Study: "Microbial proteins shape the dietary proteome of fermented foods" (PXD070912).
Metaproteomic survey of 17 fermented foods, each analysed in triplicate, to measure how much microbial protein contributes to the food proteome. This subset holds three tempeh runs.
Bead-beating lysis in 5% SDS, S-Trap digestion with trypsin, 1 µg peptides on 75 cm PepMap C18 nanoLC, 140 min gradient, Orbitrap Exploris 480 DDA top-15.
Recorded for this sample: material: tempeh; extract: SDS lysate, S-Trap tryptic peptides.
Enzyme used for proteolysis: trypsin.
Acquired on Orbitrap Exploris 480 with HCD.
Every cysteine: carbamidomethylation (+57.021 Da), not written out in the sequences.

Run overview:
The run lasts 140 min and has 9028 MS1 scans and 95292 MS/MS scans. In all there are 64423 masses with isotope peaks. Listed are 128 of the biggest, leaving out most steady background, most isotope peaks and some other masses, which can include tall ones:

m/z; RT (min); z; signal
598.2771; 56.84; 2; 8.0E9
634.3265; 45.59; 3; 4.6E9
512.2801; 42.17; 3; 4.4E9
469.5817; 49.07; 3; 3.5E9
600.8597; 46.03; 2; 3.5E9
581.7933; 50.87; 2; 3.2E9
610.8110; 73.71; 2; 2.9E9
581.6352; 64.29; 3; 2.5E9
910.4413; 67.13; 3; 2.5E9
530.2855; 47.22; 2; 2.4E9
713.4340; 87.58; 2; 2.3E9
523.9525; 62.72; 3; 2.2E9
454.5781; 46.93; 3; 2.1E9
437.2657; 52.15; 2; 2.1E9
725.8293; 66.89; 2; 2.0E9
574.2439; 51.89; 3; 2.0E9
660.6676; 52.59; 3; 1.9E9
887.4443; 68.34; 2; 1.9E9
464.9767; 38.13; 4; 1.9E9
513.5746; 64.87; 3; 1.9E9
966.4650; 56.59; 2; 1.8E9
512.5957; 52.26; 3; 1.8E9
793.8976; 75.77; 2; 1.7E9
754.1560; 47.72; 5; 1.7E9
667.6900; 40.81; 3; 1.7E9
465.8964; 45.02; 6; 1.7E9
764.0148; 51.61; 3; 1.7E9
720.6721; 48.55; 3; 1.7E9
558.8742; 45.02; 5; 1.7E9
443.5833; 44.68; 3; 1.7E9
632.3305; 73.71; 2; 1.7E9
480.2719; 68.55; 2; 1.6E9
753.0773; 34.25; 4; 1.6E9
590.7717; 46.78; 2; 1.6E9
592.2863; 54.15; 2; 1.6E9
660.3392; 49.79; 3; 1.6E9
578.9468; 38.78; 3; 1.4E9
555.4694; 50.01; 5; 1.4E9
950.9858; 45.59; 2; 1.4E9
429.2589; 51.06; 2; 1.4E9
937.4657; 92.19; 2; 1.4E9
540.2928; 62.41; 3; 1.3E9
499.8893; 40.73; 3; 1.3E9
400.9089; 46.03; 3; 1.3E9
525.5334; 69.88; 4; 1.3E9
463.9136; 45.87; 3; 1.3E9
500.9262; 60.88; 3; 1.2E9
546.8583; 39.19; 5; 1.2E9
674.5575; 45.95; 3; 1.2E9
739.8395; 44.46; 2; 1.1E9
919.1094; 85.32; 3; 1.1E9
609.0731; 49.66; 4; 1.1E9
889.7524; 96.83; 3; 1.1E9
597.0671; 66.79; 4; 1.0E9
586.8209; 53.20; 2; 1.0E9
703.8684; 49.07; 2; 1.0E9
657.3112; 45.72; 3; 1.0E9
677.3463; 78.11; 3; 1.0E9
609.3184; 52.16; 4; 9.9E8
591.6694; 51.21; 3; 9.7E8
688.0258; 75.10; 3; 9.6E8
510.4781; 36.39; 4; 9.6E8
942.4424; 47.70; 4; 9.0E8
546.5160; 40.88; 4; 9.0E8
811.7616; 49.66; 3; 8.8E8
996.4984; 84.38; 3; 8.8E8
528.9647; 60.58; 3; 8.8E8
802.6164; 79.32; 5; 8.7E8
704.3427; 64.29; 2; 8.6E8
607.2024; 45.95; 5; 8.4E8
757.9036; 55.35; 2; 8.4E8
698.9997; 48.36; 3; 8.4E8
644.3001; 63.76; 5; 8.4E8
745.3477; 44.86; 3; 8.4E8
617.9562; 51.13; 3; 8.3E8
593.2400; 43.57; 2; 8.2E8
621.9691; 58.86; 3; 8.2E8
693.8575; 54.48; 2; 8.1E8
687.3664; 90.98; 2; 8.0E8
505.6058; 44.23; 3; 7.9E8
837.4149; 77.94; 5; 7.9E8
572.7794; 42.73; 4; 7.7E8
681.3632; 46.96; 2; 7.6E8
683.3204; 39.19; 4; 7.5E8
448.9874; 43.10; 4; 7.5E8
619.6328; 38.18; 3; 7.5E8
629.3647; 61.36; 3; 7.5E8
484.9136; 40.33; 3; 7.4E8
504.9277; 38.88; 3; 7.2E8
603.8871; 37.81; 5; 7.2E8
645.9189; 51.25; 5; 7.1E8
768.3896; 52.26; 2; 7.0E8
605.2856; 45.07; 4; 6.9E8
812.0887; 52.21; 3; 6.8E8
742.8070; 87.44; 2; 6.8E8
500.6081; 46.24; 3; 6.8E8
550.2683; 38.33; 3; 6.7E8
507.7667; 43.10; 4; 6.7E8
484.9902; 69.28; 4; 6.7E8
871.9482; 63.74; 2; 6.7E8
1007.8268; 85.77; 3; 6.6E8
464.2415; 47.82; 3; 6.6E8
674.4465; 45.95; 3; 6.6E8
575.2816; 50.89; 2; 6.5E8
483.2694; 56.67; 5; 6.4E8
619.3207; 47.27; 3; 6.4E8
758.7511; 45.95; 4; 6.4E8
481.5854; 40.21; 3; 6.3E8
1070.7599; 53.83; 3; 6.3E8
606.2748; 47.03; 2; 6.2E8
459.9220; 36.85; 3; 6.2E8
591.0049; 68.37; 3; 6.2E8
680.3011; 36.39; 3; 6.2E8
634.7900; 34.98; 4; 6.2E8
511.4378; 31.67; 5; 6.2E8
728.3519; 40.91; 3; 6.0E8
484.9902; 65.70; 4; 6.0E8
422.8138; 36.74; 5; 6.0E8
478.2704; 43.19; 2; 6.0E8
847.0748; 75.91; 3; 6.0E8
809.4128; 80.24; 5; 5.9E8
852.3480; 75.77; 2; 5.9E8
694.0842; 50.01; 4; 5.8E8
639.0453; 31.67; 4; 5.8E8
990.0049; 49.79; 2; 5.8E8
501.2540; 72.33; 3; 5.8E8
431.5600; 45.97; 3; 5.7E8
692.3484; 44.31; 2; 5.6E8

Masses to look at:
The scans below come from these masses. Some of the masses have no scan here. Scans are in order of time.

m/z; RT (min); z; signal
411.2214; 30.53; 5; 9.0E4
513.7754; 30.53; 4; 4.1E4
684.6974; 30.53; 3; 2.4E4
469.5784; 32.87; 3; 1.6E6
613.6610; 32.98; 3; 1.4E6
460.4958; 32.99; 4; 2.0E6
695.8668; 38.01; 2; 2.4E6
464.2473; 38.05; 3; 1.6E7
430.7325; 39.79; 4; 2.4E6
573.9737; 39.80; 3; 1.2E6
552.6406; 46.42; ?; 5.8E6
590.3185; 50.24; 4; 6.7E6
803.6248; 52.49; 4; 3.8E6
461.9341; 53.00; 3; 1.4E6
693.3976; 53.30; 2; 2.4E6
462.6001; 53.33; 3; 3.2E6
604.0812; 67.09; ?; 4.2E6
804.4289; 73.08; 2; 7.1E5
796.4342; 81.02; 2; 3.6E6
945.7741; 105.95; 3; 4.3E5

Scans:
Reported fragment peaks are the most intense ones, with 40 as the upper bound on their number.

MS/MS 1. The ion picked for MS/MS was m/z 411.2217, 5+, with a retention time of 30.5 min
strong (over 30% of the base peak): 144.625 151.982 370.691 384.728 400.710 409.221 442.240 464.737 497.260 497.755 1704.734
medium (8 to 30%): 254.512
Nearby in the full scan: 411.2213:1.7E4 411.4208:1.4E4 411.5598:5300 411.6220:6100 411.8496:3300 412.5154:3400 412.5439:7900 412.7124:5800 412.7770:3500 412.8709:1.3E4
Explained peaks: 384.728 -> y6²⁺, 442.240 -> y7²⁺ +D, 400.710 -> b7²⁺, 464.737 -> b8²⁺ +Q, 497.260 -> y8-H2O²⁺, 497.755 -> y8-NH3²⁺
Top candidate: RGSRSQQQLQDSHQKIR
Estimated confidence: 0.90
Next best: none in contention

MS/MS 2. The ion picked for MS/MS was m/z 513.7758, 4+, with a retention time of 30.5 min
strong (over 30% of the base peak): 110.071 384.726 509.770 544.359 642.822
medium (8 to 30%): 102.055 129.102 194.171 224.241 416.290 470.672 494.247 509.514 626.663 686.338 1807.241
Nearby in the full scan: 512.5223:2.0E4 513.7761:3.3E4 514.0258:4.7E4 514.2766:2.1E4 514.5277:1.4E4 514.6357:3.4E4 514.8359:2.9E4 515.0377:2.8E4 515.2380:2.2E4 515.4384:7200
Explained peaks: 416.290 -> y3 +KIR, 544.359 -> y4 +Q, 384.726 -> y6²⁺ +SH, 642.822 -> b11²⁺, 686.338 -> b12²⁺ +S, 626.663 -> b16³⁺, 509.514 -> prec-NH3⁴⁺, 110.071 -> immonium H
Top candidate: RGSRSQQQLQDSHQKIR
Estimated confidence: 0.90
Next best: none in contention

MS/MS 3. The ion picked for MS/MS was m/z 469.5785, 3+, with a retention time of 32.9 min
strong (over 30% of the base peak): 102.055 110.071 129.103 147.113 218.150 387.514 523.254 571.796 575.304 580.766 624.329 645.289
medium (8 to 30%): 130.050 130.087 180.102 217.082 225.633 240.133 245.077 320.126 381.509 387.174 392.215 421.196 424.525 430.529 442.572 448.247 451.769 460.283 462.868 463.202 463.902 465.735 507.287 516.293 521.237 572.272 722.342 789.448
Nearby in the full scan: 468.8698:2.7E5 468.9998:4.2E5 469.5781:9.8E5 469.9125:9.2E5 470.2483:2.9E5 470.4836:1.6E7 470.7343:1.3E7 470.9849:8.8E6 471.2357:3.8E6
Explained peaks: 147.113 -> y1 +K, 218.150 -> y2 +A, 460.283 -> y4 +LE, 575.304 -> y5 +D, 722.342 -> y6 +M(ox), 129.103 -> b2²⁺ +KK, 130.087 -> y1-NH3, 448.247 -> prec-CH4SO³⁺, 463.902 -> prec-NH3³⁺, 102.055 -> immonium E
Top candidate: KKVEAEM(ox)DLEAK
Estimated confidence: 0.99
Next best: none in contention

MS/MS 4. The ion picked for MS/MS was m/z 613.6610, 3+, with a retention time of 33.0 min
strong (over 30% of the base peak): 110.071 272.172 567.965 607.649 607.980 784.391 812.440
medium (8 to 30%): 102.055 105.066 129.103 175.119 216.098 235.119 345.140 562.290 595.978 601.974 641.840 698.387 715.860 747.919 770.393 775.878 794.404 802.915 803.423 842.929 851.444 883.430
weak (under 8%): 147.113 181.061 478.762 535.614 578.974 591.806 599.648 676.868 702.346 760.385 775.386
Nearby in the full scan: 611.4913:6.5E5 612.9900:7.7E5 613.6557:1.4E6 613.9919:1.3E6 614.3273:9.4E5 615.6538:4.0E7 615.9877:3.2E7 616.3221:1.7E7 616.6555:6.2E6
Explained peaks: 147.113 -> y1 +K, 760.385 -> y7, 641.840 -> y11²⁺, 698.387 -> y12²⁺ +I, 747.919 -> y13²⁺ +V, 812.440 -> y14²⁺ +E, 216.098 -> b2 +SQ, 345.140 -> b3 +E, 129.103 -> y1-H2O, 607.980 -> prec-NH3³⁺, 102.055 -> immonium E, 110.071 -> immonium H
Top candidate: SQEVIHEKKDEIAANK
Estimated confidence: 0.90
Next best: none in contention

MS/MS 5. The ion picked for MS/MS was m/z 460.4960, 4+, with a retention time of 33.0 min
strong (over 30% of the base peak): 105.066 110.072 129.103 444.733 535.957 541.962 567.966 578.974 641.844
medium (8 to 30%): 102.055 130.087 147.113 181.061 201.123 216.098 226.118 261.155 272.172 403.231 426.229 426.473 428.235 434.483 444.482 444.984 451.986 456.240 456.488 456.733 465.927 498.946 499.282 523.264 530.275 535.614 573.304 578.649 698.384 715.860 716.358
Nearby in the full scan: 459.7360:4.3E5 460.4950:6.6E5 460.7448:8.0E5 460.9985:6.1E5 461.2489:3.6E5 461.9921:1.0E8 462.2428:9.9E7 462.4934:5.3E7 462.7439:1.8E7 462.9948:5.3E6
Same neutral mass as scan 4, in a different charge state and at about the same time. Recurring here: scan 4's b2, y1, y11²⁺ and y12²⁺.
Explained peaks: 147.113 -> y1 +K, 261.155 -> y2 +N, 403.231 -> y4 +AA, 573.304 -> y10²⁺, 641.844 -> y11²⁺ +H, 428.235 -> y11³⁺, 698.384 -> y12²⁺ +I, 465.927 -> y12³⁺, 498.946 -> y13³⁺ +V, 541.962 -> y14³⁺ +E, 216.098 -> b2 +SQ, 129.103 -> y1-H2O, 130.087 -> y1-NH3, 499.282 -> y5-NH3, 456.240 -> prec-NH3⁴⁺, 102.055 -> immonium E, 110.072 -> immonium H, 456.488 -> prec-NH3⁴⁺ isotope
Top candidate: SQEVIHEKKDEIAANK
Estimated confidence: 0.99
Next best: none in contention

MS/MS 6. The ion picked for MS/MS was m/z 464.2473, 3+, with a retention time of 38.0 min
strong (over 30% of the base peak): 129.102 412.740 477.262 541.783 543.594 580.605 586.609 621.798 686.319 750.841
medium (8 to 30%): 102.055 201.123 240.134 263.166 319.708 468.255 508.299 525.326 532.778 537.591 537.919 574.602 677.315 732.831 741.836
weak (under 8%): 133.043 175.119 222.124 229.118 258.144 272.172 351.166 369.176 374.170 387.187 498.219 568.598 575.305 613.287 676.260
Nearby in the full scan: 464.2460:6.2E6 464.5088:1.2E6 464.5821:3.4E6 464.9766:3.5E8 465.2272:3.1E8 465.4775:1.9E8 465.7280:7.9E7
Explained peaks: 575.305 -> y5, 129.102 -> b2²⁺ +KK, 201.123 -> y2-NH3, 102.055 -> immonium E
Top candidate: KKVEAEMDLEAK
Estimated confidence: 0.60
Next best: none in contention

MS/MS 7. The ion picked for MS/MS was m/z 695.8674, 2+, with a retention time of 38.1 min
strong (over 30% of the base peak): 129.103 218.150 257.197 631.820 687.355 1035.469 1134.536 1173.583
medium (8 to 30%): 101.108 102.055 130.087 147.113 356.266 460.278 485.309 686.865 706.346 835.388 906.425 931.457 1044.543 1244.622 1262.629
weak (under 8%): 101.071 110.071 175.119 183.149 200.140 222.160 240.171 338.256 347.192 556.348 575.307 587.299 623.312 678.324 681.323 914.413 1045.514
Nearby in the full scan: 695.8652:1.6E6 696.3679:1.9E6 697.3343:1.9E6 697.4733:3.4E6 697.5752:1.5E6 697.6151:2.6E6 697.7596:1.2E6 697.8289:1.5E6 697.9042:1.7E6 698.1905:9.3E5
Against scan 3, this peptide measures about 15.99 Da lighter. The peaks in common include that scan's y1, y2, y4 and y5. Shifted by that mass: scan 3's y6 to 706.346.
Explained peaks: 147.113 -> y1 +K, 218.150 -> y2 +A, 347.192 -> y3 +E, 460.278 -> y4 +L, 575.307 -> y5 +D, 706.346 -> y6 +M, 835.388 -> y7 +E, 906.425 -> y8 +A, 1035.469 -> y9 +E, 1134.536 -> y10 +V, 1262.629 -> y11 +K, 631.820 -> y11²⁺, 257.197 -> b2 +KK, 356.266 -> b3 +V, 485.309 -> b4 +E, 556.348 -> b5 +A, 931.457 -> b8 +EMD, 1044.543 -> b9 +L, 1173.583 -> b10 +E, 587.299 -> b10²⁺, 1244.622 -> b11 +A, 129.103 -> y1-H2O, 130.087 -> y1-NH3, 200.140 -> y2-H2O, 623.312 -> y11-NH3²⁺, 240.171 -> b2-NH3, 338.256 -> b3-H2O, 101.108 -> a1, 686.865 -> prec-H2O²⁺, 687.355 -> prec-NH3²⁺, 102.055 -> immonium E
Top candidate: KKVEAEMDLEAK
Estimated confidence: 0.99
Next best: none in contention

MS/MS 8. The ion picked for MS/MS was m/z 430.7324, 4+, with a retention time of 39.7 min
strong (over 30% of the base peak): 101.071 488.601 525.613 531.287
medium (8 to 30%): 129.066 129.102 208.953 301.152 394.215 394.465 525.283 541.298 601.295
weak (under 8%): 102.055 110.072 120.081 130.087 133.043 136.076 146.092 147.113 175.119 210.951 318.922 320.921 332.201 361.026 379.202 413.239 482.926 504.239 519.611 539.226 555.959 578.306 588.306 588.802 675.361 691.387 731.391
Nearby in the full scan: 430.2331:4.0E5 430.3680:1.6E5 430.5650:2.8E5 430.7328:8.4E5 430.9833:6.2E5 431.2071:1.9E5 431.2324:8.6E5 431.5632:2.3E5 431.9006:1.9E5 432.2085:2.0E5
Explained peaks: 175.119 -> y1 +R, 731.391 -> y6, 541.298 -> y9²⁺ +PPR, 413.239 -> y10³⁺ +R, 488.601 -> y12³⁺ +PE, 531.287 -> y13³⁺ +Q, 129.066 -> b2 +GA, 675.361 -> y11-NH3²⁺, 101.071 -> a2, 102.055 -> immonium E, 120.081 -> immonium F
Top candidate: GAQPERPPRPPQSFR
Estimated confidence: 0.90
Next best: none in contention

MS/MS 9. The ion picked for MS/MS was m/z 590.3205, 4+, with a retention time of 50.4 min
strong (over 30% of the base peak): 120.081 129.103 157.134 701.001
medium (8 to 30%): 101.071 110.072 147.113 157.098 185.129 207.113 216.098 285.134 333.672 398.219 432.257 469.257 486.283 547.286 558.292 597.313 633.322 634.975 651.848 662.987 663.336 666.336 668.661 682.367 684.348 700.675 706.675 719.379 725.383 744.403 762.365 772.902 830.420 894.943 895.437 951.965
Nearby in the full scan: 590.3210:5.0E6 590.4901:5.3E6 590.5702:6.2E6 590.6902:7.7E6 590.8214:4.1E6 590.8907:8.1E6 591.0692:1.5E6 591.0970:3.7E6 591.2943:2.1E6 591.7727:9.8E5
Explained peaks: 147.113 -> y1 +K, 633.322 -> y7, 762.365 -> y8 +E, 651.848 -> y13²⁺, 744.403 -> y15²⁺ +GK, 682.367 -> y21³⁺, 725.383 -> y22³⁺ +E, 185.129 -> b2 +AI, 129.103 -> y1-H2O, 157.134 -> a2
Top candidate: AIEGKDSAVGKLGELKESAADAAK
Estimated confidence: 0.90
Next best: none in contention
Likely also present: HFLAQSFNTNEDTAEKLRSPDDERK, charge 5, m/z 590.49; its peaks: 285.134 -> b2, 398.219 -> b3, 432.257 -> y3, 469.257 -> b4, 547.286 -> y4, 597.313 -> b5, 684.348 -> b6

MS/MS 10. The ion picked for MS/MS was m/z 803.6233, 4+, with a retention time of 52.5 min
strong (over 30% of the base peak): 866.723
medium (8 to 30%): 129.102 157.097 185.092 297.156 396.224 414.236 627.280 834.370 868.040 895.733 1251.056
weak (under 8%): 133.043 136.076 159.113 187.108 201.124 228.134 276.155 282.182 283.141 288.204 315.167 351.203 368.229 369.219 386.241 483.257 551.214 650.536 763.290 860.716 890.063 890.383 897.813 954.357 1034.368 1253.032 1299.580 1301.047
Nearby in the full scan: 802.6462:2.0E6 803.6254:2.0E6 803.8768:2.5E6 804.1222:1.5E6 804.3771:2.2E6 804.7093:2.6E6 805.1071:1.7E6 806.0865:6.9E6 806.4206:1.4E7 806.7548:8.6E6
Explained peaks: 276.155 -> y2 +EK, 551.214 -> y4 +CD, 763.290 -> y6 +PD, 1251.056 -> y20²⁺, 834.370 -> y20³⁺, 1299.580 -> y21²⁺ +P, 866.723 -> y21³⁺, 895.733 -> y22³⁺ +S, 228.134 -> b3 +GGL, 315.167 -> b4 +S, 414.236 -> b5 +V, 129.102 -> y1-H2O, 297.156 -> b4-H2O, 396.224 -> b5-H2O, 386.241 -> a5, 157.097 -> SP-CO internal, 159.113 -> SV-CO internal, 185.092 -> SP internal, 187.108 -> SV internal, 201.124 -> LS internal, 133.043 -> immonium C(cam)
Top candidate: GGLSVISPPTEEQQQRPEEEEKPDCDEK
Estimated confidence: 0.90
Next best: none in contention

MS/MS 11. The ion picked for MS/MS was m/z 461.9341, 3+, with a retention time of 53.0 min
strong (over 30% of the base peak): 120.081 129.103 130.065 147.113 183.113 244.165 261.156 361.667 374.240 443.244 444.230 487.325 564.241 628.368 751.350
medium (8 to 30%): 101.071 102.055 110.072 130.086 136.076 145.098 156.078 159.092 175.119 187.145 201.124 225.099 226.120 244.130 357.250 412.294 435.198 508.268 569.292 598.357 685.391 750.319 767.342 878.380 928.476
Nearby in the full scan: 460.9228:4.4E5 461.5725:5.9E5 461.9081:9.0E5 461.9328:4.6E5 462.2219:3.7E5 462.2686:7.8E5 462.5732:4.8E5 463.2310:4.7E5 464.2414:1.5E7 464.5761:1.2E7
Explained peaks: 147.113 -> y1 +K, 244.165 -> y2 +P, 357.250 -> y3 +I, 685.391 -> y6 +DNV, 412.294 -> b4, 628.368 -> b6 +TD, 928.476 -> b9 +ADN, 129.103 -> y1-H2O, 130.086 -> y1-NH3, 183.113 -> b2-NH3
Top candidate: KALVTDADNVIPK
Estimated confidence: 0.99
Next best: none in contention

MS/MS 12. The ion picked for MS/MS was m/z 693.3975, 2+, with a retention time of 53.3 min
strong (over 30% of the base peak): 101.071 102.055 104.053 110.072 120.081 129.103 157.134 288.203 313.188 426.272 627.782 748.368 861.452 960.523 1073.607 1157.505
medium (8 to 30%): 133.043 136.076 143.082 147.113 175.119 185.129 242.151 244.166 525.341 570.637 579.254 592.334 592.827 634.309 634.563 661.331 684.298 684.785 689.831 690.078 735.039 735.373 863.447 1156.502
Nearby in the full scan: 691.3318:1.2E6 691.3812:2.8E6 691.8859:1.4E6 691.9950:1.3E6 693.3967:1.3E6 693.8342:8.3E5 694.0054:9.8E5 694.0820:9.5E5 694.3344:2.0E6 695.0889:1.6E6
Explained peaks: 147.113 -> y1 +K, 244.166 -> y2 +P, 661.331 -> y5 +ECK, 748.368 -> y6 +S, 861.452 -> y7 +I, 960.523 -> y8 +V, 1073.607 -> y9 +L, 185.129 -> b2 +AL, 313.188 -> b3 +Q, 426.272 -> b4 +L, 525.341 -> b5 +V, 129.103 -> y1-H2O, 592.334 -> y10-H2O²⁺, 592.827 -> y10-NH3²⁺, 157.134 -> a2, 242.151 -> LQ internal, 101.071 -> immonium Q, 102.055 -> immonium E, 133.043 -> immonium C(cam)
Top candidate: ALQLVISECKPK
Estimated confidence: 0.99
Next best: none in contention

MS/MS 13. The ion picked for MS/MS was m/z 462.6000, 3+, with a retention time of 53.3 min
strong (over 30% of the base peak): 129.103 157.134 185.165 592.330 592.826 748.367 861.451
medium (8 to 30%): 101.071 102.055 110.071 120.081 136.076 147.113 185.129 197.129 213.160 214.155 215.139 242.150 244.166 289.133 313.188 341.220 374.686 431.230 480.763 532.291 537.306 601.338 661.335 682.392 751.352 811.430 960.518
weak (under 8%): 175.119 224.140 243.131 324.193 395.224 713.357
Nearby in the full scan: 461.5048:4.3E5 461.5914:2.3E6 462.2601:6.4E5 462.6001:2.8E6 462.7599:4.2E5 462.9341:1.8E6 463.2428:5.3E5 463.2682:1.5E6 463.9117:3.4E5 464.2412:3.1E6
Same neutral mass as scan 12, in a different charge state and at about the same time. The peaks in common include scan 12's b2, b3, y1, y2, y5, y6, y7 and y8.
Explained peaks: 147.113 -> y1 +K, 244.166 -> y2 +P, 532.291 -> y4 +CK, 661.335 -> y5 +E, 748.367 -> y6 +S, 374.686 -> y6²⁺, 861.451 -> y7 +I, 431.230 -> y7²⁺, 960.518 -> y8 +V, 480.763 -> y8²⁺, 537.306 -> y9²⁺ +L, 601.338 -> y10²⁺ +Q, 185.129 -> b2 +AL, 313.188 -> b3 +Q, 129.103 -> y1-H2O, 592.330 -> y10-H2O²⁺, 592.826 -> y10-NH3²⁺, 157.134 -> a2, 185.165 -> LV-CO internal, 213.160 -> LV internal, 214.155 -> LQ-CO internal, 242.150 -> LQ internal, 289.133 -> CK internal, 341.220 -> QLV internal, 101.071 -> immonium Q, 102.055 -> immonium E
Top candidate: ALQLVISECKPK
Estimated confidence: 0.99
Next best: none in contention

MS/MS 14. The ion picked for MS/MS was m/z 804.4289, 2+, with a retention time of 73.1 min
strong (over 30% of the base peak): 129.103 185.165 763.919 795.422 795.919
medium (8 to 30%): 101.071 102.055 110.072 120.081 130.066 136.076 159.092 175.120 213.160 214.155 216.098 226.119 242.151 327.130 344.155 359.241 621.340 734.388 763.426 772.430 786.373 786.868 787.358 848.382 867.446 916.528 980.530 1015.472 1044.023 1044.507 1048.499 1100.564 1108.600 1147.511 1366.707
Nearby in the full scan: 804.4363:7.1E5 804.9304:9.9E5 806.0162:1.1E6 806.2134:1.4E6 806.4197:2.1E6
Explained peaks: 175.120 -> y1 +R, 359.241 -> y3 +LA, 621.340 -> y5 +FD, 867.446 -> y7 +M(ox)V, 980.530 -> y8 +L, 1366.707 -> y11 +EEK, 242.151 -> b2 +QL, 916.528 -> y8-CH4SO, 101.071 -> a1, 214.155 -> a2, 772.430 -> prec-CH4SO²⁺, 795.422 -> prec-H2O²⁺, 795.919 -> prec-NH3²⁺, 102.055 -> immonium E, 120.081 -> immonium F
Top candidate: QLEEKLM(ox)VFDLAR
Estimated confidence: 0.99
Next best: none in contention

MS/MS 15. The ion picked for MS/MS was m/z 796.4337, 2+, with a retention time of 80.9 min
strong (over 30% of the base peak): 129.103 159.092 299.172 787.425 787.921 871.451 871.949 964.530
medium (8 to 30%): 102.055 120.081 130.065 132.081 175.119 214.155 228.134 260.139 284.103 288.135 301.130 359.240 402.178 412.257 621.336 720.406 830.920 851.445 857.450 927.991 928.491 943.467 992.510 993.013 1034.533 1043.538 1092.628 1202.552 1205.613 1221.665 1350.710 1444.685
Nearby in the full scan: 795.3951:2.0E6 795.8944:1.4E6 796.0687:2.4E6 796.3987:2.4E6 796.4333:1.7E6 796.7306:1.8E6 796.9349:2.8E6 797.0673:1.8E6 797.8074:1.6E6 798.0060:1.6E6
Against scan 14, this peptide measures about 15.99 Da lighter. The peaks in common include scan 14's y1, y3 and y5. Shifted by that mass: scan 14's y7 to 851.445, y8 to 964.530, y11 to 1350.710.
Explained peaks: 175.119 -> y1 +R, 359.240 -> y3 +LA, 621.336 -> y5 +FD, 720.406 -> y6 +V, 851.445 -> y7 +M, 964.530 -> y8 +L, 1092.628 -> y9 +K, 1221.665 -> y10 +E, 1350.710 -> y11 +E, 214.155 -> a2, 787.425 -> prec-H2O²⁺, 787.921 -> prec-NH3²⁺, 102.055 -> immonium E, 120.081 -> immonium F
Top candidate: QLEEKLMVFDLAR
Estimated confidence: 0.99
Next best: none in contention

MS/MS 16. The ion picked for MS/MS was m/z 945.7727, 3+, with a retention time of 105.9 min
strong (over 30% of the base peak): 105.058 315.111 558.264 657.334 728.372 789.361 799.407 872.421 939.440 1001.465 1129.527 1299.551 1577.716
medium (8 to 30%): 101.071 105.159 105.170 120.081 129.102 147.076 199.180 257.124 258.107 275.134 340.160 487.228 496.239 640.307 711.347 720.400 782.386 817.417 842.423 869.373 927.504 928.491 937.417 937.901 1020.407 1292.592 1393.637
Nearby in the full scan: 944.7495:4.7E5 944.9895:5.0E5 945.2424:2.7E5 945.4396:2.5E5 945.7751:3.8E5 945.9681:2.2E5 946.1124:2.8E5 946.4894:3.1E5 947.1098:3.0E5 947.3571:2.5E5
Explained peaks: 496.239 -> y4, 939.440 -> y9, 1299.551 -> y13, 129.102 -> y1-H2O, 199.180 -> a2, 101.071 -> immonium Q, 120.081 -> immonium F
Top candidate: IIPSFMLQGGDFTQGN(deam)GMGGESIYGEK selected as M+1
Estimated confidence: 0.50
Next best: none in contention

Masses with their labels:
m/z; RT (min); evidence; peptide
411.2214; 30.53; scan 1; RGSRSQQQLQDSHQKIR
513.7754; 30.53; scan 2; RGSRSQQQLQDSHQKIR
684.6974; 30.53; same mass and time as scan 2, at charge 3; RGSRSQQQLQDSHQKIR
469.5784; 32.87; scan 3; KKVEAEM(ox)DLEAK
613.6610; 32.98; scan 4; SQEVIHEKKDEIAANK
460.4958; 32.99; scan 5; SQEVIHEKKDEIAANK
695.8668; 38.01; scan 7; KKVEAEMDLEAK
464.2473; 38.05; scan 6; KKVEAEMDLEAK (uncertain)
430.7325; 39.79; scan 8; GAQPERPPRPPQSFR
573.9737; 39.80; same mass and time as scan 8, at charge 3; GAQPERPPRPPQSFR
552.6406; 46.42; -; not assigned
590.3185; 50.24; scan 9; AIEGKDSAVGKLGELKESAADAAK
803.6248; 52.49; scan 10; GGLSVISPPTEEQQQRPEEEEKPDCDEK
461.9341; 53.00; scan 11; KALVTDADNVIPK
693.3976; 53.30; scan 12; ALQLVISECKPK
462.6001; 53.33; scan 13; ALQLVISECKPK
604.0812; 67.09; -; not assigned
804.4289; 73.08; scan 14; QLEEKLM(ox)VFDLAR
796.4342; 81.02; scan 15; QLEEKLMVFDLAR
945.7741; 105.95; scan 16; IIPSFMLQGGDFTQGN(deam)GMGGESIYGEK selected as M+1 (uncertain)